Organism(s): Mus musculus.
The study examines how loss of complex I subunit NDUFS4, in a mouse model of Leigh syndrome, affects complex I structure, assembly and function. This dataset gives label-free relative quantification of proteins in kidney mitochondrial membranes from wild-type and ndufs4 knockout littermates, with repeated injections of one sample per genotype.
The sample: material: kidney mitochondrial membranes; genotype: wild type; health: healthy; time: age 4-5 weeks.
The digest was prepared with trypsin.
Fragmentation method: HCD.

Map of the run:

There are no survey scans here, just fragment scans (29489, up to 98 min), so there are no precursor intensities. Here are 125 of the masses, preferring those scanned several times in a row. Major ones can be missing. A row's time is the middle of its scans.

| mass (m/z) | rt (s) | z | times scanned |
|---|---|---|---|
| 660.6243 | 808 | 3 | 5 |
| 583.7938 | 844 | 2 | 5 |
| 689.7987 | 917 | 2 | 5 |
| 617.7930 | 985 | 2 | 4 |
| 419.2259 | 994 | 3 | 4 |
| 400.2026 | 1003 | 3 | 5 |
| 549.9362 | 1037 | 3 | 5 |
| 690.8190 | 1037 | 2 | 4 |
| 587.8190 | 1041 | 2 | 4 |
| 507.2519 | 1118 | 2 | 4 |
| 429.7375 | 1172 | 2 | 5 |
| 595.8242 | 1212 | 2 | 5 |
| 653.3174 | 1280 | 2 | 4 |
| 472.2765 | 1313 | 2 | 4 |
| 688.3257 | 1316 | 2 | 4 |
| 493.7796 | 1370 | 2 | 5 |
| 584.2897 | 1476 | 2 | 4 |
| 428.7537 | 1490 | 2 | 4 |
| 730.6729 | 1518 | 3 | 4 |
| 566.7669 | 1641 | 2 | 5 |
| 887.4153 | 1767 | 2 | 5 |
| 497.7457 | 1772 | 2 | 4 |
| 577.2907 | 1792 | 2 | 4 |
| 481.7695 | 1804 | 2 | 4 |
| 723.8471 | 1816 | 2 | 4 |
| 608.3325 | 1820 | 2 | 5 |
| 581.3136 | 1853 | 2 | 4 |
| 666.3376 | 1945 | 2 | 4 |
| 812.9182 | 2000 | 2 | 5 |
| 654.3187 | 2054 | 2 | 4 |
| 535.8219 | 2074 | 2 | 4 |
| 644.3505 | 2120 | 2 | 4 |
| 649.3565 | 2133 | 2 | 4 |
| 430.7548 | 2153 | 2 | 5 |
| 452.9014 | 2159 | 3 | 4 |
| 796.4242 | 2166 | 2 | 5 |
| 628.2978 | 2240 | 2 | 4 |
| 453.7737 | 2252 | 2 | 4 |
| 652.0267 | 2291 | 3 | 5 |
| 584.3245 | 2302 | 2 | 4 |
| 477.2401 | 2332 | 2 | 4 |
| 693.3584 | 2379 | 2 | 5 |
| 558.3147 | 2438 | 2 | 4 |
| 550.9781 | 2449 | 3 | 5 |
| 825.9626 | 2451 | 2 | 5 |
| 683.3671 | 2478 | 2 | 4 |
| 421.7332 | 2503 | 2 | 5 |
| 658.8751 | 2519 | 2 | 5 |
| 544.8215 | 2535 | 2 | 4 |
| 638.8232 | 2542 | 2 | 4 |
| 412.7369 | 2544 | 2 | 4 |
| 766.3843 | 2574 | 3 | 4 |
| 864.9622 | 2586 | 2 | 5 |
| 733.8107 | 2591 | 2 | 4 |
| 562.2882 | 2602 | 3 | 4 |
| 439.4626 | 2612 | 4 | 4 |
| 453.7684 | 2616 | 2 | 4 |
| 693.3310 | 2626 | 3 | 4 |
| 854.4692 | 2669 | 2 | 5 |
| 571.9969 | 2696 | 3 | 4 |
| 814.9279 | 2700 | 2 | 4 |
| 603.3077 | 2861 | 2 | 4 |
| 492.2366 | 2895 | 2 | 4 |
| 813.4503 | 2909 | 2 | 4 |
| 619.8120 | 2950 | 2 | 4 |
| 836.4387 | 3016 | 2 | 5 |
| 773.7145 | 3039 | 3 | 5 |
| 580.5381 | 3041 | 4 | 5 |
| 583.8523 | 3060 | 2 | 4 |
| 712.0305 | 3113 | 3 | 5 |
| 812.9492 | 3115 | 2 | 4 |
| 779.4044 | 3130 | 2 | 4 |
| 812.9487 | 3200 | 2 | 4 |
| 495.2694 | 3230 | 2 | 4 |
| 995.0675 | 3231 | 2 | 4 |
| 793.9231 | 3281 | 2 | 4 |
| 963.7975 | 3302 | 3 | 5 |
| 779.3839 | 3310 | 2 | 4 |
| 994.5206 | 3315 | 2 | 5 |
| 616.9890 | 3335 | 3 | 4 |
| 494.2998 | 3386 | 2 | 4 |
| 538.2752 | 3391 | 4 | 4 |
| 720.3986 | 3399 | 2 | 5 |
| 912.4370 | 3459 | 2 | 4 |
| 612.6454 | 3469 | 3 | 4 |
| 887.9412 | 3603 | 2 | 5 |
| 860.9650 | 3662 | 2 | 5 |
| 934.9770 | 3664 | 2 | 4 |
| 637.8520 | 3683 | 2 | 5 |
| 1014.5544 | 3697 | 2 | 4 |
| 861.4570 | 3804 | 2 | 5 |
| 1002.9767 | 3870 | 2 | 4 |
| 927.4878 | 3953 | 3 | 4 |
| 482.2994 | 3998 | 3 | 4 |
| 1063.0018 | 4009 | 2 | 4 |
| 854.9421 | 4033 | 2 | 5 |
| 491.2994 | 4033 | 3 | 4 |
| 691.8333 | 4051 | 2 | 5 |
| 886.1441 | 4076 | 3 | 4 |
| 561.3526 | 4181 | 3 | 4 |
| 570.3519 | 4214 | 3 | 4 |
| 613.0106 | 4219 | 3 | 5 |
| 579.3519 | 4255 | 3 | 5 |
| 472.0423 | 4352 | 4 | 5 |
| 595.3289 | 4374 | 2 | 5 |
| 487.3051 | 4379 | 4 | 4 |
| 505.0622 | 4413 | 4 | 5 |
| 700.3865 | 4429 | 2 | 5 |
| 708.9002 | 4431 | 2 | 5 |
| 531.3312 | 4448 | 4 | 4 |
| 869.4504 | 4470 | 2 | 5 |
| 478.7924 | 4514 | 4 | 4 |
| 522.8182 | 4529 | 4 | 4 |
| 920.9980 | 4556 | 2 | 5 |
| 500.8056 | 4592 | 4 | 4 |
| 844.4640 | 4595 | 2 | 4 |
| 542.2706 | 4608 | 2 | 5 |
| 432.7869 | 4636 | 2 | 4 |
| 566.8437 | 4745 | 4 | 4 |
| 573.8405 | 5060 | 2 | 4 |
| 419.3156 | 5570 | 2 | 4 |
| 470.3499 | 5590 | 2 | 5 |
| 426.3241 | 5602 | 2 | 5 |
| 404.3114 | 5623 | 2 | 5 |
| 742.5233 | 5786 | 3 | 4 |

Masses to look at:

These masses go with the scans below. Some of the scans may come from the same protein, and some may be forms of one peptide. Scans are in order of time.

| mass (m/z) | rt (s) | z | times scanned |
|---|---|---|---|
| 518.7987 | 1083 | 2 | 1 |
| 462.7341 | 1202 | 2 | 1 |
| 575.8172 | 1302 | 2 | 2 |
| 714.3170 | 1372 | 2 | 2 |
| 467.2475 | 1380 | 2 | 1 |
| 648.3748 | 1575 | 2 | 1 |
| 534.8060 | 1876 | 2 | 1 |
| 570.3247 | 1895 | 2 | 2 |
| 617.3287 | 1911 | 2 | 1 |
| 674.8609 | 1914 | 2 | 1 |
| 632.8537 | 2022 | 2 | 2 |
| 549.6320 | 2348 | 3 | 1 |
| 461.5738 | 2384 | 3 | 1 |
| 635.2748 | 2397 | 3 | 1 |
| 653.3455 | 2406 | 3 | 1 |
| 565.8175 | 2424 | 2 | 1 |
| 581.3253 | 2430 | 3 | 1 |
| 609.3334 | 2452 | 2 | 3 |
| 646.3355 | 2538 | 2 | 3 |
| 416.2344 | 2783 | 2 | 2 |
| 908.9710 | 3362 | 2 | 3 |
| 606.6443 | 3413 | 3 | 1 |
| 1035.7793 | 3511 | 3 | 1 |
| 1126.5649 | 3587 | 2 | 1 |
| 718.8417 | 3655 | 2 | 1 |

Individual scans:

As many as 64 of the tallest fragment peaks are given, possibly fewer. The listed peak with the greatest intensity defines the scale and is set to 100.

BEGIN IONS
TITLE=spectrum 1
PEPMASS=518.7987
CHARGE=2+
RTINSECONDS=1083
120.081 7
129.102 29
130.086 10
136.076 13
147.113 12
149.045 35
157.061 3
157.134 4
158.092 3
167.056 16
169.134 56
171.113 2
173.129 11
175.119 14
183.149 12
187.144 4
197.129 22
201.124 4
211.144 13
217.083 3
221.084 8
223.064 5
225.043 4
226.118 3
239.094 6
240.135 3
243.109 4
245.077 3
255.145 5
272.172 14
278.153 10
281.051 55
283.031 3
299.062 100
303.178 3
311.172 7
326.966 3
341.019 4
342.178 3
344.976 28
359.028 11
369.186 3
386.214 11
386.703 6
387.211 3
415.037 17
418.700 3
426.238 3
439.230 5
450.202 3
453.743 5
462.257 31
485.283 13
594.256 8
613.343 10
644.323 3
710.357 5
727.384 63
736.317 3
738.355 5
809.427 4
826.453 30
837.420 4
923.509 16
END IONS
Proposed peptide: IPVNQVNPR
Chance of being right: 0.99
From: Sodium/potassium-transporting ATPase subunit alpha-1 (Atp1a1, Q8VDN2)
What each peak is: y1-NH3 = 158.092, y1 = 175.119, a2 = 183.149, b2 = 211.144, y2-NH3 = 255.145, y2 = 272.172, internal PVN = 311.172, internal VNQ = 342.178, y3-NH3 = 369.186, y3 = 386.214, internal PVNQ = 439.230, y8-NH3++ = 453.743, y8++ = 462.257, y4 = 485.283, y5 = 613.343, y6-NH3 = 710.357, y6 = 727.384, y7-NH3 = 809.427, y7 = 826.453, y8 = 923.509

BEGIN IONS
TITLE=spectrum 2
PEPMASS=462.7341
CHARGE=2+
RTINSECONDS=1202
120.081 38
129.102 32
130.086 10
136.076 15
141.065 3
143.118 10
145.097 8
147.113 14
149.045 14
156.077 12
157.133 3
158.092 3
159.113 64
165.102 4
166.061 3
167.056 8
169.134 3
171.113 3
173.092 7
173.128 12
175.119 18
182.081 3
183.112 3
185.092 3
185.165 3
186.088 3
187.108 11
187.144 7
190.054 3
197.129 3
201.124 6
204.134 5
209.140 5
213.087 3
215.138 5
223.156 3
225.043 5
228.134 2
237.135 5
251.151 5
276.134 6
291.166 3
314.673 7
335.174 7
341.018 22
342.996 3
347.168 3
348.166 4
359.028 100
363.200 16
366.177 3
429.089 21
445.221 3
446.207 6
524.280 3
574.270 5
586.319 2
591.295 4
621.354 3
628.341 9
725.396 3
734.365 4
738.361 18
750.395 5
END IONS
Proposed peptide: SVFQQGMK
Chance of being right: 0.55
From: Sodium/potassium-transporting ATPase subunit alpha-1 (Atp1a1, Q8VDN2) (or a close relative), if the peptide is right
What each peak is: Imm-F = 120.081, y1-H2O = 129.102, y1-NH3 = 130.086, y1 = 147.113, a2 = 159.113, b2 = 187.108, y3 = 335.174, y4-H2O = 445.221, y4-NH3 = 446.207, y5-NH3 = 574.270, y5 = 591.295, y6 = 738.361

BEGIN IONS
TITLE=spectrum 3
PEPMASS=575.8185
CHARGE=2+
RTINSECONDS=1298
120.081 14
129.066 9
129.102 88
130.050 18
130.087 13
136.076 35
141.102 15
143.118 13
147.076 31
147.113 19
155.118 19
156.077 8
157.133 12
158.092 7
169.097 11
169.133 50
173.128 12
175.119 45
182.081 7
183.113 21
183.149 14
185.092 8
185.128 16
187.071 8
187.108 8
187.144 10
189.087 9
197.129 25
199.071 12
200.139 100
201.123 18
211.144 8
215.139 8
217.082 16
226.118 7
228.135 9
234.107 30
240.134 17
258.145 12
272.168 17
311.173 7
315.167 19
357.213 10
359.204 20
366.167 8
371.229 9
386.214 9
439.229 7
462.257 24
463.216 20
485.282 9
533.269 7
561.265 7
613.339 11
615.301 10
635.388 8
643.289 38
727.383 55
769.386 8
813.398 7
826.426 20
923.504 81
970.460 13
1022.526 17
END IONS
Against scan 1, the neutral mass is about 114.04 Da heavier. Recurring here: that scan's y1, y2, y3, y4, y5, y6, y8 and y8++.
Proposed peptide: NIPVNQVNPR
Chance of being right: 0.99
From: Sodium/potassium-transporting ATPase subunit alpha-1 (Atp1a1, Q8VDN2)
What each peak is: y1-NH3 = 158.092, y1 = 175.119, a2 = 200.139, b2 = 228.135, y2 = 272.168, internal PVN = 311.173, y3 = 386.214, internal PVNQ = 439.229, y8++ = 462.257, y4 = 485.282, y5 = 613.339, y6 = 727.383, y8 = 923.504

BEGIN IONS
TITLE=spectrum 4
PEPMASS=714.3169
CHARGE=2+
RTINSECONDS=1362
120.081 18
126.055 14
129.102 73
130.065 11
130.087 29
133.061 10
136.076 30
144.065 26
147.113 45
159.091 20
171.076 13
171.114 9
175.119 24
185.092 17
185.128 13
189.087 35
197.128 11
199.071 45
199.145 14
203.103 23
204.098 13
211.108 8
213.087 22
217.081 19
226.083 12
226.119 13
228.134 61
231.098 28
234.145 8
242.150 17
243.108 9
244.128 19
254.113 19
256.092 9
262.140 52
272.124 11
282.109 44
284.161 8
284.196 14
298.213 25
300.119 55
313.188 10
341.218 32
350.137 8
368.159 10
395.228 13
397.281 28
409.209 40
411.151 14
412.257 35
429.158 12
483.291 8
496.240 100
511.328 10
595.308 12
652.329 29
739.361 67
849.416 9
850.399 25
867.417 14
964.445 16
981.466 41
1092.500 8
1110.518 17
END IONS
Proposed peptide: DTTENQSGVSFDK
Chance of being right: 0.99
From: Sodium/potassium-transporting ATPase subunit alpha-1 (Atp1a1, Q8VDN2)
What each peak is: Imm-F = 120.081, y1-H2O = 129.102, y1-NH3 = 130.087, y1 = 147.113, internal TT-H2O = 185.092, a2 = 189.087, b2-H2O = 199.071, internal TT = 203.103, internal TE-H2O = 213.087, b2 = 217.081, internal TE = 231.098, internal NQ = 243.108, y2-H2O = 244.128, y2 = 262.140, b3-H2O = 300.119, internal SFD = 350.137, y3 = 409.209, b4-H2O = 429.158, y4 = 496.240, y5 = 595.308, y6 = 652.329, y7 = 739.361, y8-H2O = 849.416, y8-NH3 = 850.399, y8 = 867.417, y9-NH3 = 964.445, y9 = 981.466, y10-H2O = 1092.500

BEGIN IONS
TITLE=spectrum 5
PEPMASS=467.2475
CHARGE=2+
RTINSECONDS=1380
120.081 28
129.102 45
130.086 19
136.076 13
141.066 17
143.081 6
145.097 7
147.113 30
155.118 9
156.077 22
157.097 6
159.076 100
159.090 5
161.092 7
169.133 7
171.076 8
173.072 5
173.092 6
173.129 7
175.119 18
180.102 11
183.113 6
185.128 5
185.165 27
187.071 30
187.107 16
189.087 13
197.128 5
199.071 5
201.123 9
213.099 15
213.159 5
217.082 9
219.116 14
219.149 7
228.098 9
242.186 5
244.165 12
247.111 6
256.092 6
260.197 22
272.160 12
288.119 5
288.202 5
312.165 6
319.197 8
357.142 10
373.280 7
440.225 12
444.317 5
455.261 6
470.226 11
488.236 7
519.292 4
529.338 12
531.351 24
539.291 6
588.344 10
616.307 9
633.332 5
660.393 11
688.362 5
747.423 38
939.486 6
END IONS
Proposed peptide: DASESALLK
Chance of being right: 0.99
From: Sodium/potassium-transporting ATPase subunit alpha-1 (Atp1a1, Q8VDN2) (or a close relative)
What each peak is: y1-H2O = 129.102, y1-NH3 = 130.086, y1 = 147.113, a2 = 159.076, b2 = 187.071, y2-H2O = 242.186, b3-H2O = 256.092, y2 = 260.197, internal SAL = 272.160, internal ASE = 288.119, y3 = 373.280, y4 = 444.317, y5 = 531.351, y6 = 660.393, y7 = 747.423

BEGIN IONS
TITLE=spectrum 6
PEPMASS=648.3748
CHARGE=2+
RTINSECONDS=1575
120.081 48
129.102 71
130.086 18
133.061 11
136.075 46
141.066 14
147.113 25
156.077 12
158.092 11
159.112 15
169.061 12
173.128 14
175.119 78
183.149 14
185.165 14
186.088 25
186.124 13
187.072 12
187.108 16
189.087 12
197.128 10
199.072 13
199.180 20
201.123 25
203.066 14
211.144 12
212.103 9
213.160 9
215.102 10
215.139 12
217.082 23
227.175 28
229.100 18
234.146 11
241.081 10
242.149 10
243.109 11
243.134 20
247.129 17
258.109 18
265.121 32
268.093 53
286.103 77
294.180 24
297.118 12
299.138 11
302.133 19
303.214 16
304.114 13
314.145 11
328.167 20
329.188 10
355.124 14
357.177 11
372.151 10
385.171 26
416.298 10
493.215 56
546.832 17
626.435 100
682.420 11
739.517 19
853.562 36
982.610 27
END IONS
Proposed peptide: ANQENLPILKR
Chance of being right: 0.99
From: Sodium/potassium-transporting ATPase subunit alpha-1 (Atp1a1, Q8VDN2)
What each peak is: a2 = 158.092, b2-NH3 = 169.061, y1 = 175.119, b2 = 186.088, b3-NH3 = 297.118, y2 = 303.214, b3 = 314.145, internal ENL = 357.177, internal NQE = 372.151, y3 = 416.298, y9-H2O++ = 546.832, y5 = 626.435, y6 = 739.517, y7 = 853.562, y8 = 982.610

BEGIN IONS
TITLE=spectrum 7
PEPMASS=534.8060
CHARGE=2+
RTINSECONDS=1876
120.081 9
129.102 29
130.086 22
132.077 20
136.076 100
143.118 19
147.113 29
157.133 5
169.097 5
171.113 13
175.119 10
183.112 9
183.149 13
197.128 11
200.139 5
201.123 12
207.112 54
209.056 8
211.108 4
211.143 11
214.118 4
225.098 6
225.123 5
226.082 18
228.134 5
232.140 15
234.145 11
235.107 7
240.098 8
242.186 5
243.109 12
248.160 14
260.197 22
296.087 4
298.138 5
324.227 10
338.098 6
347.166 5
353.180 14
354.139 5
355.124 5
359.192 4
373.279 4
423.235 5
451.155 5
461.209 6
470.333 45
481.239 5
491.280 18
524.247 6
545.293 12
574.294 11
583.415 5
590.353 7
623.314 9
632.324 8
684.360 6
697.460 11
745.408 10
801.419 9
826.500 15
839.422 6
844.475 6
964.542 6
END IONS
Proposed peptide: NQENLPILK
Chance of being right: 0.99
From: Sodium/potassium-transporting ATPase subunit alpha-1 (Atp1a1, Q8VDN2)
What each peak is: y1-H2O = 129.102, y1-NH3 = 130.086, y1 = 147.113, b2-H2O = 225.098, b2-NH3 = 226.082, y2-H2O = 242.186, b2 = 243.109, y2 = 260.197, internal LPI = 324.227, b3-H2O = 354.139, b3-NH3 = 355.124, y3 = 373.279, y4 = 470.333, y5 = 583.415, y6 = 697.460, y7 = 826.500

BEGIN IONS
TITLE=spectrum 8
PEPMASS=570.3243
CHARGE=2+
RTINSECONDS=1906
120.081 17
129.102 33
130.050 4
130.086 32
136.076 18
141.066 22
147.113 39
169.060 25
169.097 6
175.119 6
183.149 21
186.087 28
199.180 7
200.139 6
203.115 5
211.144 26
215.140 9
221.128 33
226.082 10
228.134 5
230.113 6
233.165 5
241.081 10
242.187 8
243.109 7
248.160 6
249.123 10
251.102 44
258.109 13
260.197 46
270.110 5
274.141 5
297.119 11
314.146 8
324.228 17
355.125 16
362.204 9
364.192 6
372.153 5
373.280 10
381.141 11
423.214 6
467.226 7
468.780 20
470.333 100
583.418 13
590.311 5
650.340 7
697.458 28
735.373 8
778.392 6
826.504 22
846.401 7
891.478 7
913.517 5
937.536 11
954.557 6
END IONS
Relative to scan 7, the neutral mass is about 71.04 Da heavier. Shared peaks include scan 7's y1, y2, y3, y4, y5, y6 and y7. Moved by the same mass: scan 7's b2 to 314.146 (b3 here).
Proposed peptide: ANQENLPILK
Chance of being right: 0.99
From: Sodium/potassium-transporting ATPase subunit alpha-1 (Atp1a1, Q8VDN2)
What each peak is: y1-H2O = 129.102, y1-NH3 = 130.086, y1 = 147.113, b2-NH3 = 169.060, internal LP-CO = 183.149, b2 = 186.087, internal NL-CO = 200.139, internal LP = 211.144, internal NL = 228.134, internal QE-CO = 230.113, y2-H2O = 242.187, internal NQ = 243.109, internal QE = 258.109, y2 = 260.197, b3-NH3 = 297.119, b3 = 314.146, internal LPI = 324.228, internal NQE = 372.153, y3 = 373.280, y8-H2O++ = 468.780, y4 = 470.333, y5 = 583.418, y6 = 697.458, y7 = 826.504, y8-NH3 = 937.536, y8 = 954.557

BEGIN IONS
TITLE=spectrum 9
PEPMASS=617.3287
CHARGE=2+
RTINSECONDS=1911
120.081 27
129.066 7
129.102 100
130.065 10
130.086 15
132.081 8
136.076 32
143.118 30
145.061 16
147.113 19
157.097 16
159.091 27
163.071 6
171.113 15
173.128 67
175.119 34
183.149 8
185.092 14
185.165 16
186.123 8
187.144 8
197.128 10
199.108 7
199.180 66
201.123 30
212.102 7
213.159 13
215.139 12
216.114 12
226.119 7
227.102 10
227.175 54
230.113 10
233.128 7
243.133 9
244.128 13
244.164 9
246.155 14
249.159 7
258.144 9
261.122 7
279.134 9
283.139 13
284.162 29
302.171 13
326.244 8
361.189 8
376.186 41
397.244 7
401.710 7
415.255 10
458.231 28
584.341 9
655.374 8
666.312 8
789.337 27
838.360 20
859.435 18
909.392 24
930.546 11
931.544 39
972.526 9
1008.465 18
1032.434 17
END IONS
Proposed peptide: KADIGVAM[Oxidation]GIVGS
Chance of being right: 0.85
From: Sodium/potassium-transporting ATPase subunit alpha-1 (Atp1a1, Q8VDN2)
What each peak is: y2-H2O = 145.061, y2 = 163.071, y3-H2O = 244.128, b6-NH3++ = 284.162, b8++ = 401.710, b6 = 584.341, b7 = 655.374, b9 = 859.435, b10 = 972.526

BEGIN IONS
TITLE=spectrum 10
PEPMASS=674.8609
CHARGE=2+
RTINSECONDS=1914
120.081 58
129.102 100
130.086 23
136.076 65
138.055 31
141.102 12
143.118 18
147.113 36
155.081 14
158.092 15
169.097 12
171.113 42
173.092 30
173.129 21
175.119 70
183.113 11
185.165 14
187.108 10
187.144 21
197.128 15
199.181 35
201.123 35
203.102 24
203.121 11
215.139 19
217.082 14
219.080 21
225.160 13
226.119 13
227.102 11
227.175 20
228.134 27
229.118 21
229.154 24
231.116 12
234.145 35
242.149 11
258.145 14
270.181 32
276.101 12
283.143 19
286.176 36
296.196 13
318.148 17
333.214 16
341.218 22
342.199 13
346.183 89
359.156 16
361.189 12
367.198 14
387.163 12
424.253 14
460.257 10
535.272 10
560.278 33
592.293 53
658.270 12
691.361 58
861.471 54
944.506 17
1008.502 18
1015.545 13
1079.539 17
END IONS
Proposed peptide: IGVAM[Oxidation]GIVGSDVSK
Chance of being right: 0.99
From: Sodium/potassium-transporting ATPase subunit alpha-1 (Atp1a1, Q8VDN2)
What each peak is: y1-H2O = 129.102, y1-NH3 = 130.086, a2 = 143.118, y1 = 147.113, b2 = 171.113, internal GVA = 228.134, y2 = 234.145, b3 = 270.181, internal AM[Oxidation]G = 276.101, internal VAM[Oxidation] = 318.148, y3 = 333.214, b4 = 341.218, y7++ = 346.183, internal VGSD = 359.156, b5-CH4SO = 424.253, y5 = 535.272, y6 = 592.293, y7 = 691.361, y9 = 861.471, y10-CH4SO = 944.506, y10 = 1008.502, y11-CH4SO = 1015.545, y11 = 1079.539

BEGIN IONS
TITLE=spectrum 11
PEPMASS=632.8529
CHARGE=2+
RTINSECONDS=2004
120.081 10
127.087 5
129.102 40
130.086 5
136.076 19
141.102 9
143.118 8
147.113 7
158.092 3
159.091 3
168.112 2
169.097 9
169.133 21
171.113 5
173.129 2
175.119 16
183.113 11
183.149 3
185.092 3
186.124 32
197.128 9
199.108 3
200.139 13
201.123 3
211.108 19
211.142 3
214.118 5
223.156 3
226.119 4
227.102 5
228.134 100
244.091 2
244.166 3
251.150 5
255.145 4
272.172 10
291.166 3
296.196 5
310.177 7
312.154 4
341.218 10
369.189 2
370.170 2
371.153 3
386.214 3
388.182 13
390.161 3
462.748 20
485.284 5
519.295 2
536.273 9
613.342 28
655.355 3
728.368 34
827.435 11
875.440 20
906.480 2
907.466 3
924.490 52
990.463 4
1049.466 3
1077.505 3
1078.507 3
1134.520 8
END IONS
Against scan 3, the neutral mass is about 114.07 Da heavier. Shared peaks include scan 3's y1, y2, y3, y4 and y5. Moved by the same mass, divided by the ion's charge: scan 3's y8++ to 519.295 (y9++ here).
Proposed peptide: LNIPVN[Deamidated]QVNPR
Chance of being right: 0.99
From: Sodium/potassium-transporting ATPase subunit alpha-1 (Atp1a1, Q8VDN2)
What each peak is: y1-NH3 = 158.092, internal PV-CO = 169.133, y1 = 175.119, internal VN-CO = 186.124, internal PV = 197.128, a2 = 200.139, b2-NH3 = 211.108, internal VN = 214.118, b2 = 228.134, internal N[Deamidated]Q = 244.091, y2-NH3 = 255.145, y2 = 272.172, internal PVN[Deamidated] = 312.154, b3 = 341.218, y3-NH3 = 369.189, y3 = 386.214, y8++ = 462.748, y4 = 485.284, y9++ = 519.295, y5 = 613.342, y6 = 728.368, y7 = 827.435, y8-NH3 = 907.466, y8 = 924.490

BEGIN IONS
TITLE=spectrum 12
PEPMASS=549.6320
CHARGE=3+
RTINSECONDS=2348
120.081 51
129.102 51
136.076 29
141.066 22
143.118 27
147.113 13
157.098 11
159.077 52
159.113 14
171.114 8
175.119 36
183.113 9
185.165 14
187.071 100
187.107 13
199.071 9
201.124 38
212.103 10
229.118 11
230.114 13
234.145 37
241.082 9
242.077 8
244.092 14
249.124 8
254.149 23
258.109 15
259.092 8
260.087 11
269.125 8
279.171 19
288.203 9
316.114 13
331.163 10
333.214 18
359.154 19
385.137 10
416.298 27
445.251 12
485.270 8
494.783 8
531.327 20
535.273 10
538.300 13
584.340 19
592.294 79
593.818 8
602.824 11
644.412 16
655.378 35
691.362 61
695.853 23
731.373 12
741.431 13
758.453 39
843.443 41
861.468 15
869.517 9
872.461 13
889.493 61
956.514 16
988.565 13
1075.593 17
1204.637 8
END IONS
Compared with scan 10, the neutral mass is about 298.17 Da heavier. Shared peaks include scan 10's y1, y2, y3, y5, y6, y7 and y9.
Proposed peptide: KADIGVAMGIVGSDVSK
Chance of being right: 0.99
From: Sodium/potassium-transporting ATPase subunit alpha-1 (Atp1a1, Q8VDN2)
What each peak is: y1-H2O = 129.102, y1 = 147.113, b2-NH3 = 183.113, y2 = 234.145, internal GSD-H2O = 242.077, internal GSD = 260.087, y3 = 333.214, internal VGSD = 359.154, b5 = 485.270, y5 = 535.273, b6 = 584.340, y6 = 592.294, b7 = 655.378, y7 = 691.362, b9 = 843.443, y9 = 861.468, b10 = 956.514

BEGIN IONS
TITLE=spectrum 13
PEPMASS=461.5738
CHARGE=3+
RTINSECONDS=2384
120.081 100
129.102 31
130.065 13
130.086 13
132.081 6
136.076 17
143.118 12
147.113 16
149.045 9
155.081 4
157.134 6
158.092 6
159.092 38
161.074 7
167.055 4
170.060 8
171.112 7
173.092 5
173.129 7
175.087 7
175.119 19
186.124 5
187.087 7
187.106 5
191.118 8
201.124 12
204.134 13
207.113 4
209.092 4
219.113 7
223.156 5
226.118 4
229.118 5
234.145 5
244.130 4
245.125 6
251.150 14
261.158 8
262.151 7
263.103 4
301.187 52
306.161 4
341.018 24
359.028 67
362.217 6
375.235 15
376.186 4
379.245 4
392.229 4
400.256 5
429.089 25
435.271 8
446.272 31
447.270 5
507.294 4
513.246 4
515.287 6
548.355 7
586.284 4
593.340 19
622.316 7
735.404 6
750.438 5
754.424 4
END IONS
Proposed peptide: DKTSATWFALSR
Chance of being right: 0.99
From: Sodium/potassium-transporting ATPase subunit alpha-1 (Atp1a1, Q8VDN2)
What each peak is: Imm-F = 120.081, y1-NH3 = 158.092, Imm-W = 159.092, b3++ = 173.092, y1 = 175.119, b2-H2O = 226.118, b2 = 244.130, y2-NH3 = 245.125, y2 = 262.151, y3 = 375.235, y4 = 446.272, b6-H2O = 586.284, y5 = 593.340

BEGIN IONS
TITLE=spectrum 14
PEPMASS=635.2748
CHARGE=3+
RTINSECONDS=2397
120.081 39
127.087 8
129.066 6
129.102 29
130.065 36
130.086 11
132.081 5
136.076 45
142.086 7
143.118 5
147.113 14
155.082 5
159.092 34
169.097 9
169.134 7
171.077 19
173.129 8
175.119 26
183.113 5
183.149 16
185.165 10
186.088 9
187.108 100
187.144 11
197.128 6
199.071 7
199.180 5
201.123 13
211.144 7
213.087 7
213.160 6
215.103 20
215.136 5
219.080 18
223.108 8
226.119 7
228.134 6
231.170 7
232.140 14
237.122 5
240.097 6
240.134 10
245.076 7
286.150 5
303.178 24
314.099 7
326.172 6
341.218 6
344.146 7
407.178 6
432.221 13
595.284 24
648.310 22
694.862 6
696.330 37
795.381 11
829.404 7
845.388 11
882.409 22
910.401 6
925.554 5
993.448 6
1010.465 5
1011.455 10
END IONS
Proposed peptide: DVEDSYGQQWTYEQR
Chance of being right: 0.99
From: Sodium/potassium-transporting ATPase subunit alpha-1 (Atp1a1, Q8VDN2)
What each peak is: Imm-Y = 136.076, Imm-W = 159.092, y1 = 175.119, internal GQ = 186.088, a2 = 187.108, b2 = 215.103, internal ED = 245.076, y2-NH3 = 286.150, y2 = 303.178, b3 = 344.146, y3 = 432.221, y4 = 595.284, y5 = 696.330, y6 = 882.409, y7-NH3 = 993.448, y7 = 1010.465

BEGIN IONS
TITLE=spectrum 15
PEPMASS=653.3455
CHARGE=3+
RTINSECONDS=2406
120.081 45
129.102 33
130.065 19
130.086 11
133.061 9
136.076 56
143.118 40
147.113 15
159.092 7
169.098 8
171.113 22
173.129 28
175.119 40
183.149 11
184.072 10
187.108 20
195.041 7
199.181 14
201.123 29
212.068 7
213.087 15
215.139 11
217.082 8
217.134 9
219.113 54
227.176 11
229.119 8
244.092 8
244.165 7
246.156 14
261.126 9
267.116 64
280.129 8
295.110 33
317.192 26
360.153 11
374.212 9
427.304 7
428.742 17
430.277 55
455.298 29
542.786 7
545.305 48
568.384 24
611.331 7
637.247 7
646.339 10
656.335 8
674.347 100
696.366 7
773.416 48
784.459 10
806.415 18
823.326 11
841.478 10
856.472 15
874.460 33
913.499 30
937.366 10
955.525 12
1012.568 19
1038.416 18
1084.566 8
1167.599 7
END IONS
Proposed peptide: KGVGIISEGNETVEDIAAR
Chance of being right: 0.99
From: Sodium/potassium-transporting ATPase subunit alpha-1 (Atp1a1, Q8VDN2) (or a close relative)
What each peak is: b2-NH3 = 169.098, y1 = 175.119, y2 = 246.156, y3 = 317.192, a5 = 427.304, y4 = 430.277, b5 = 455.298, b11++ = 542.786, y5 = 545.305, b6 = 568.384, y6-H2O = 656.335, y6 = 674.347, y7 = 773.416, b8 = 784.459, b9 = 841.478, y8 = 874.460, b10 = 955.525, b11 = 1084.566, b12-H2O = 1167.599

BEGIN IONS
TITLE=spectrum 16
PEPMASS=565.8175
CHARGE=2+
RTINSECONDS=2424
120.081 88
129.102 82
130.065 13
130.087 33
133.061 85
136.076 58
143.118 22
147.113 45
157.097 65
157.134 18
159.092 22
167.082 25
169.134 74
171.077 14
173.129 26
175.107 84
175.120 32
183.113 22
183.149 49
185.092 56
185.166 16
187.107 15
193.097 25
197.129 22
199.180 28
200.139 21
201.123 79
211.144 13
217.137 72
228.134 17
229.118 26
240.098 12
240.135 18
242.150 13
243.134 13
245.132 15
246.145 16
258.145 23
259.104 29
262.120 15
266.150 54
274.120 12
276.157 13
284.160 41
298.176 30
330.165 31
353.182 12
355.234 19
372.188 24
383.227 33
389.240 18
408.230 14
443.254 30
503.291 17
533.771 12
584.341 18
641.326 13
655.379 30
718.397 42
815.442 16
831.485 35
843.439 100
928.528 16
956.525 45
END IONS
Against scan 12, the neutral mass is about 516.25 Da lighter. Shared peaks include scan 12's b6, b7, b9 and b10. Shifted by that mass: that scan's y7 to 175.107 (y2 here).
Proposed peptide: KADIGVAMGIVG
Chance of being right: 0.75
From: Sodium/potassium-transporting ATPase subunit alpha-1 (Atp1a1, Q8VDN2), if the peptide is right
What each peak is: y2-H2O = 157.097, y2 = 175.107, b2-NH3 = 183.113, b2 = 200.139, b6-NH3++ = 284.160, b6 = 584.341, b7 = 655.379, a9 = 815.442, b9 = 843.439, a10 = 928.528, b10 = 956.525

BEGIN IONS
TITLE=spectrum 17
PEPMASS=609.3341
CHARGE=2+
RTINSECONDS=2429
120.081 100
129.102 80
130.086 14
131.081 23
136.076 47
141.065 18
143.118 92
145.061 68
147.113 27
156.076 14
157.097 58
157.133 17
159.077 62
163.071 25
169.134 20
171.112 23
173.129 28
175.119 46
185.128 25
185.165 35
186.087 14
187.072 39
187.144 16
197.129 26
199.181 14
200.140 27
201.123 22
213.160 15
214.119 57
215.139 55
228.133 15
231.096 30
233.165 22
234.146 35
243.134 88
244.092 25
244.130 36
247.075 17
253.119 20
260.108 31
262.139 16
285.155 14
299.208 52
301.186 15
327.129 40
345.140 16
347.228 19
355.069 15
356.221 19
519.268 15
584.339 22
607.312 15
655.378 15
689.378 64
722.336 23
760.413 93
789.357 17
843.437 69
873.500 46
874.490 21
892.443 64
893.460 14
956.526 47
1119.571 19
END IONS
Compared with scan 9, the neutral mass is about 15.99 Da lighter. Recurring here: that scan's b6, b7 and y2. Moved by the same mass: scan 9's b9 to 843.437, b10 to 956.526.
Proposed peptide: KADIGVAMGIVGS
Chance of being right: 0.85
From: Sodium/potassium-transporting ATPase subunit alpha-1 (Atp1a1, Q8VDN2)
What each peak is: y2-H2O = 145.061, y2 = 163.071, b2 = 200.140, y3-H2O = 244.130, y3 = 262.139, b6 = 584.339, b7 = 655.378, b9 = 843.437, b10 = 956.526

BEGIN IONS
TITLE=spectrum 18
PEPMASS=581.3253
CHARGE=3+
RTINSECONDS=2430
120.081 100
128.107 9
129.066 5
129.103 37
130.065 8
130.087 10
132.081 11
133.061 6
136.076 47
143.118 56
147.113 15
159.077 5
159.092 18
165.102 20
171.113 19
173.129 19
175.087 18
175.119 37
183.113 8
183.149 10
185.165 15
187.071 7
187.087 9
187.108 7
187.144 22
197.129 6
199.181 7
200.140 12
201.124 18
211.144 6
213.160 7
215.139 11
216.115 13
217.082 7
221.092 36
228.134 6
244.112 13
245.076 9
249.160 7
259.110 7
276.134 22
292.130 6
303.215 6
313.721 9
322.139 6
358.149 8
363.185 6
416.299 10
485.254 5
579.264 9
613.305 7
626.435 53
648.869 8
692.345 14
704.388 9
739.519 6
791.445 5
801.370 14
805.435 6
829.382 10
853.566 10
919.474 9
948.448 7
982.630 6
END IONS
Relative to scan 6, the neutral mass is about 446.22 Da heavier. Shared peaks include that scan's y1, y2, y3, y5, y6 and y7.
Proposed peptide: AVFQAN[Deamidated]QENLPILKR
Chance of being right: 0.90
Next best: AVFQANQ[Deamidated]ENLPILKR [0.05]
From: Sodium/potassium-transporting ATPase subunit alpha-1 (Atp1a1, Q8VDN2)
What each peak is for the first candidate: Imm-F = 120.081, a2 = 143.118, b2 = 171.113, y1 = 175.119, y3-NH3++ = 200.140, y2 = 303.215, y5++ = 313.721, y3 = 416.299, y5 = 626.435, y11++ = 648.869, y12-NH3++ = 704.388, y6 = 739.519, y7 = 853.566

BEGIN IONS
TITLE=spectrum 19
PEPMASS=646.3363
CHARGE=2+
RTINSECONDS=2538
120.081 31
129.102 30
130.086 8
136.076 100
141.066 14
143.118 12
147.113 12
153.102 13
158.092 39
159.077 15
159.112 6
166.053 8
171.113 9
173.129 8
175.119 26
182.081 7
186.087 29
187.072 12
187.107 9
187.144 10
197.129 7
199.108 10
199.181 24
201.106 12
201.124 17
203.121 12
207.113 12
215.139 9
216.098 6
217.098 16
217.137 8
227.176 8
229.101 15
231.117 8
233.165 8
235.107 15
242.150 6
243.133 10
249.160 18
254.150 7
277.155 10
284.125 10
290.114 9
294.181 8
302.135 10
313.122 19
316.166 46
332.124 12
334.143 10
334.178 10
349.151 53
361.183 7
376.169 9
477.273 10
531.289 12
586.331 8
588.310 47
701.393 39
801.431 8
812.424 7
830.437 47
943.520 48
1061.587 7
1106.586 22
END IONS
Proposed peptide: NAYLELGGLGER
Chance of being right: 0.50
Next best: NAYIELGGLGER [0.50]
From: Sodium/potassium-transporting ATPase subunit alpha-1 (Atp1a1, Q8VDN2) (or a close relative)
What each peak is for the first candidate: Imm-Y = 136.076, internal LG-CO = 143.118, a2 = 158.092, internal GE-CO = 159.077, internal LG = 171.113, y1 = 175.119, b2 = 186.087, internal GE = 187.072, internal AY-CO = 207.113, internal LE-CO = 215.139, internal AY = 235.107, internal LE = 243.133, internal YL-CO = 249.160, internal YL = 277.155, b3-NH3 = 332.124, b3 = 349.151, y3 = 361.183, y5 = 531.289, y6 = 588.310, y7 = 701.393, y8-H2O = 812.424, y8 = 830.437, y9 = 943.520, y10 = 1106.586

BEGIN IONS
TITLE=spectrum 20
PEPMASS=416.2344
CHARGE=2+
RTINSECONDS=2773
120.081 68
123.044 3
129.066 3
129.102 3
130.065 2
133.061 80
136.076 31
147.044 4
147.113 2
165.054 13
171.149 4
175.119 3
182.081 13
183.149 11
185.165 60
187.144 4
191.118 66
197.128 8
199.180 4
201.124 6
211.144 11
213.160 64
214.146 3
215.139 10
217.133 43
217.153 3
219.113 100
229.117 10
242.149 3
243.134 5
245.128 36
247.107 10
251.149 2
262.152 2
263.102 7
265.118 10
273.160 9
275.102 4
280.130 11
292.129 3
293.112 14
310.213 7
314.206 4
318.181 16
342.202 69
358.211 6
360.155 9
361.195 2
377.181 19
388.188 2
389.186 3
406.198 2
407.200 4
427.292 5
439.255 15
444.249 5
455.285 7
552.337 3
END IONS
Proposed peptide: IVEIPFN
Chance of being right: 0.90
From: Sodium/potassium-transporting ATPase subunit alpha-1 (Atp1a1, Q8VDN2)
What each peak is: Imm-F = 120.081, y1 = 133.061, internal IP-CO = 183.149, a2 = 185.165, internal VE-CO = 201.124, internal IP = 211.144, b2 = 213.160, internal EI-CO = 215.139, internal PF-CO = 217.133, internal VE = 229.117, internal EI = 243.134, internal PF = 245.128, y2-NH3 = 263.102, y2 = 280.130, a3 = 314.206, b3 = 342.202, internal IPF = 358.211, y3-NH3 = 360.155, y3 = 377.181, a4 = 427.292, internal VEIP = 439.255, b4 = 455.285, b5 = 552.337

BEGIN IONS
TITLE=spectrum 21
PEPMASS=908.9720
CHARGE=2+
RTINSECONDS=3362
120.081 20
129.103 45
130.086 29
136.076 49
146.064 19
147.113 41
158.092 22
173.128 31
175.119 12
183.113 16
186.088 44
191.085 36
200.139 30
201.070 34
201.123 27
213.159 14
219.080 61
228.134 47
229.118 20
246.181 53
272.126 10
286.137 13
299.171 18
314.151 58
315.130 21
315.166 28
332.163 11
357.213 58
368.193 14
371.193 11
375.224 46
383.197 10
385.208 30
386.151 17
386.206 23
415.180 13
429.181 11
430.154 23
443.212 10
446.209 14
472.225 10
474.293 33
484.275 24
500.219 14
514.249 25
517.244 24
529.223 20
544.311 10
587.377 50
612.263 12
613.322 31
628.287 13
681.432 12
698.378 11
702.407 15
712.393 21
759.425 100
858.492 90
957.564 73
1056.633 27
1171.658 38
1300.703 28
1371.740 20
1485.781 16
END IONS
Proposed peptide: MSINAEDVVVGDLVEVK
Chance of being right: 0.99
From: Sodium/potassium-transporting ATPase subunit alpha-1 (Atp1a1, Q8VDN2)
What each peak is: y1-H2O = 129.103, y1-NH3 = 130.086, y1 = 147.113, internal NA-CO = 158.092, internal SI-CO = 173.128, internal SI-H2O = 183.113, internal NA = 186.088, a2 = 191.085, internal IN-CO = 200.139, b2-H2O = 201.070, internal SI = 201.123, internal LV = 213.159, b2 = 219.080, internal IN = 228.134, internal DL = 229.118, y2 = 246.181, internal VGD = 272.126, internal INA = 299.171, b3-H2O = 314.151, internal NAE = 315.130, internal SIN = 315.166, b3 = 332.163, y3-H2O = 357.213, internal VVGD = 371.193, y3 = 375.224, internal VGDL = 385.208, internal SINA = 386.206, internal AEDV = 415.180, b4-NH3 = 429.181, internal NAED = 430.154, internal EDVV = 443.212, b4 = 446.209, y4 = 474.293, b5-NH3 = 500.219, b5 = 517.244, y5 = 587.377, y6 = 702.407, y7 = 759.425, y8 = 858.492, y9 = 957.564, y10 = 1056.633, y11 = 1171.658, y12 = 1300.703, y13 = 1371.740, y14 = 1485.781

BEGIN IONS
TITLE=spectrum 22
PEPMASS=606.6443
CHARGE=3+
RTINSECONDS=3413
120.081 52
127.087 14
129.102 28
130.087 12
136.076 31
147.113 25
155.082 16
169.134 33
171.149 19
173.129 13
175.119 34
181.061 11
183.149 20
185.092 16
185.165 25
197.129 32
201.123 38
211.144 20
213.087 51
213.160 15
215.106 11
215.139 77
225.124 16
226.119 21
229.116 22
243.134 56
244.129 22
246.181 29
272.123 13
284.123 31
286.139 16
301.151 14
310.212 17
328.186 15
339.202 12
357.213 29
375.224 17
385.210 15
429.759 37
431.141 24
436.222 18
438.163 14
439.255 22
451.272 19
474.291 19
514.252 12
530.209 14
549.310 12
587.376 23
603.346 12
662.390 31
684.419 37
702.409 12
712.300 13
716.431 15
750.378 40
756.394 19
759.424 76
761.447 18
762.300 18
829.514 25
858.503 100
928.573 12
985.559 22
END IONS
Relative to scan 21, the neutral mass is about 0.98 Da heavier. The peaks in common include that scan's y1, y2, y3, y4, y5, y6 and y7.
Proposed peptide: MSIN[Deamidated]AEDVVVGDLVEVK
Chance of being right: 0.90
From: Sodium/potassium-transporting ATPase subunit alpha-1 (Atp1a1, Q8VDN2)
What each peak is: y1-H2O = 129.102, y1-NH3 = 130.087, y1 = 147.113, y2 = 246.181, internal VGD = 272.123, internal GDL = 286.139, internal DLV = 328.186, y3-H2O = 357.213, y3 = 375.224, internal VGDL = 385.210, internal N[Deamidated]AED = 431.141, y4 = 474.291, y5 = 587.376, y6 = 702.409, y7 = 759.424, b7 = 762.300

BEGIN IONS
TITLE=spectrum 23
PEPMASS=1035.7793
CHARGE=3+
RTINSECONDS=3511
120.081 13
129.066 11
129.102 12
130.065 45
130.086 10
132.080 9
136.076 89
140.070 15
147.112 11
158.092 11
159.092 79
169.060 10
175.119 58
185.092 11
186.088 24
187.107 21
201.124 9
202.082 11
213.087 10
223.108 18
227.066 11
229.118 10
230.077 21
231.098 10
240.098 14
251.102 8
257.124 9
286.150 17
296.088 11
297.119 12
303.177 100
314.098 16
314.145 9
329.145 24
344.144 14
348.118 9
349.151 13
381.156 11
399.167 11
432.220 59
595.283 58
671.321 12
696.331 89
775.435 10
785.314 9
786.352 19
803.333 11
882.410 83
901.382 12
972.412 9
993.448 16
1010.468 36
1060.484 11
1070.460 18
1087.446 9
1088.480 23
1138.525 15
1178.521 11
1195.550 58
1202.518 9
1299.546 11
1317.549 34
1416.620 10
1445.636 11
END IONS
Against scan 14, this peptide measures about 1201.51 Da heavier. The peaks in common include that scan's y1, y2, y3, y4, y5, y6 and y7. Moved by the same mass: that scan's b2 to 1416.620 (b11 here).
Proposed peptide: ETWDDRWVNDVEDSYGQQWTYEQR
Chance of being right: 0.99
From: Sodium/potassium-transporting ATPase subunit alpha-1 (Atp1a1, Q8VDN2)
What each peak is: Imm-Y = 136.076, y1-NH3 = 158.092, Imm-W = 159.092, y1 = 175.119, internal GQ = 186.088, internal VE-CO = 201.124, internal ND-CO = 202.082, b2-H2O = 213.087, internal SY-CO = 223.108, internal VE = 229.118, internal ND = 230.077, b2 = 231.098, internal SY = 251.102, internal QQ = 257.124, y2-NH3 = 286.150, y2 = 303.177, internal GQQ = 314.145, internal VND = 329.145, internal DVE = 344.144, internal YGQ = 349.151, b3-H2O = 399.167, y3 = 432.220, y4 = 595.283, y5 = 696.331, b6-H2O = 785.314, b6 = 803.333, y6 = 882.410, y7-NH3 = 993.448, y7 = 1010.468, a8 = 1060.484, b8-H2O = 1070.460, b8 = 1088.480, y8 = 1138.525, y9-NH3 = 1178.521, y9 = 1195.550, b9 = 1202.518, b10-H2O = 1299.546, b10 = 1317.549, b11 = 1416.620, y11 = 1445.636

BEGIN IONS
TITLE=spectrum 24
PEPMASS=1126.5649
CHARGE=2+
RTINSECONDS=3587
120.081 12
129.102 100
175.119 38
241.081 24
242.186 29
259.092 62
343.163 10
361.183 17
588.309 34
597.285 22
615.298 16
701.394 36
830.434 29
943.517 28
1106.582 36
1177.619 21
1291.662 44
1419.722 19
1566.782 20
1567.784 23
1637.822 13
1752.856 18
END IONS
Proposed peptide: EELKDAFQNAYLELGGLGER
Chance of being right: 0.99
From: Sodium/potassium-transporting ATPase subunit alpha-1 (Atp1a1, Q8VDN2)
What each peak is: Imm-F = 120.081, y1 = 175.119, b2-H2O = 241.081, internal LK = 242.186, b2 = 259.092, y3 = 361.183, y6 = 588.309, b5-H2O = 597.285, b5 = 615.298, y7 = 701.394, y8 = 830.434, y9 = 943.517, y10 = 1106.582, y11 = 1177.619, y12 = 1291.662, y13 = 1419.722, y14 = 1566.782, y14 M+1 = 1567.784, y15 = 1637.822, y16 = 1752.856

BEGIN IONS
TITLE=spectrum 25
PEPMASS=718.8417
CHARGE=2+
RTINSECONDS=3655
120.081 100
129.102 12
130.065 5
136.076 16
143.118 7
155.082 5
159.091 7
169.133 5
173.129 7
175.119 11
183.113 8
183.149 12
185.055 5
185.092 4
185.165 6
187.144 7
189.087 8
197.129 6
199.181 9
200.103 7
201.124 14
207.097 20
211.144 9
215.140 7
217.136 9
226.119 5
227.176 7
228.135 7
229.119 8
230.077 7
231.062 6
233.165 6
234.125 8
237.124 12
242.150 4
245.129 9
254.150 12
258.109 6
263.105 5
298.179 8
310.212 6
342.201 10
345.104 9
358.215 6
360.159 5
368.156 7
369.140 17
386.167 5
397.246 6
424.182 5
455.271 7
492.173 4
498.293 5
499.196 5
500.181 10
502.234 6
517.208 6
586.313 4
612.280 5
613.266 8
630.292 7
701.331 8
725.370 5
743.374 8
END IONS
Proposed peptide: QAADMILLDDNFA
Chance of being right: 0.99
From: Sodium/potassium-transporting ATPase subunit alpha-1 (Atp1a1, Q8VDN2) (or a close relative)
What each peak is: Imm-F = 120.081, b2 = 200.103, y2 = 237.124, internal AAD = 258.109, internal LLD = 342.201, internal DDN = 345.104, internal MIL = 358.215, internal DMI = 360.159, b4-H2O = 368.156, b4-NH3 = 369.140, b4 = 386.167, internal DDNF = 492.173, b5-H2O = 499.196, b5-NH3 = 500.181, b5 = 517.208, b6-H2O = 612.280, b6-NH3 = 613.266, b6 = 630.292, b7-H2O = 725.370, b7 = 743.374

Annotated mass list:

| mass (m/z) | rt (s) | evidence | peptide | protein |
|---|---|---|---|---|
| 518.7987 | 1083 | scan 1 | IPVNQVNPR | Atp1a1 |
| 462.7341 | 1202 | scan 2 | SVFQQGMK (uncertain) | Atp1a1 (or a close relative), if the peptide is right |
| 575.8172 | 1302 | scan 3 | NIPVNQVNPR | Atp1a1 |
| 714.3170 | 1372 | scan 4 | DTTENQSGVSFDK | Atp1a1 |
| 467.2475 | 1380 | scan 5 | DASESALLK | Atp1a1 (or a close relative) |
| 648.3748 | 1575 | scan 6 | ANQENLPILKR | Atp1a1 |
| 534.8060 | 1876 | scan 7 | NQENLPILK | Atp1a1 |
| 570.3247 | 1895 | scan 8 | ANQENLPILK | Atp1a1 |
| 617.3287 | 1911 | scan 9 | KADIGVAM[Oxidation]GIVGS | Atp1a1 |
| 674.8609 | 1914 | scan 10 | IGVAM[Oxidation]GIVGSDVSK | Atp1a1 |
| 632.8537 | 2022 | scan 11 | LNIPVN[Deamidated]QVNPR | Atp1a1 |
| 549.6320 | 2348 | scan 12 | KADIGVAMGIVGSDVSK | Atp1a1 |
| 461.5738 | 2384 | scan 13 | DKTSATWFALSR | Atp1a1 |
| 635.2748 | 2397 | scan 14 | DVEDSYGQQWTYEQR | Atp1a1 |
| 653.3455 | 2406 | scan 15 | KGVGIISEGNETVEDIAAR | Atp1a1 (or a close relative) |
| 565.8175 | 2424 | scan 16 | KADIGVAMGIVG (uncertain) | Atp1a1, if the peptide is right |
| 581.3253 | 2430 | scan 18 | AVFQAN[Deamidated]QENLPILKR (site uncertain) | Atp1a1 |
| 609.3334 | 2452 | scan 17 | KADIGVAMGIVGS | Atp1a1 |
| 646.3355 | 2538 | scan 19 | NAYLELGGLGER (I or L uncertain) | Atp1a1 (or a close relative) |
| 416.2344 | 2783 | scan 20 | IVEIPFN | Atp1a1 |
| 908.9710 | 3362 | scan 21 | MSINAEDVVVGDLVEVK | Atp1a1 |
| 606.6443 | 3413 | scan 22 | MSIN[Deamidated]AEDVVVGDLVEVK | Atp1a1 |
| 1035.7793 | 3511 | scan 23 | ETWDDRWVNDVEDSYGQQWTYEQR | Atp1a1 |
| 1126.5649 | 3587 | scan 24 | EELKDAFQNAYLELGGLGER | Atp1a1 |
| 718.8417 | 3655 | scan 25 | QAADMILLDDNFA | Atp1a1 (or a close relative) |

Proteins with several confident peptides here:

- Scans 1, 3, 4, 5, 6, 7, 8, 9, 10, 11, 12, 13, 14, 15, 17, 18, 19, 20, 21, 22, 23, 24 and 25: 21 peptides of Sodium/potassium-transporting ATPase subunit alpha-1 (Atp1a1, Q8VDN2). These scans cover residues 178-194, 401-423, 431-445, 450-458, 477-483, 532-551, 629-658, 727-756 and 888-911 of its 1023 residues. 4 of the peptides could also come from a close relative. Scans 2 and 16 may belong here too.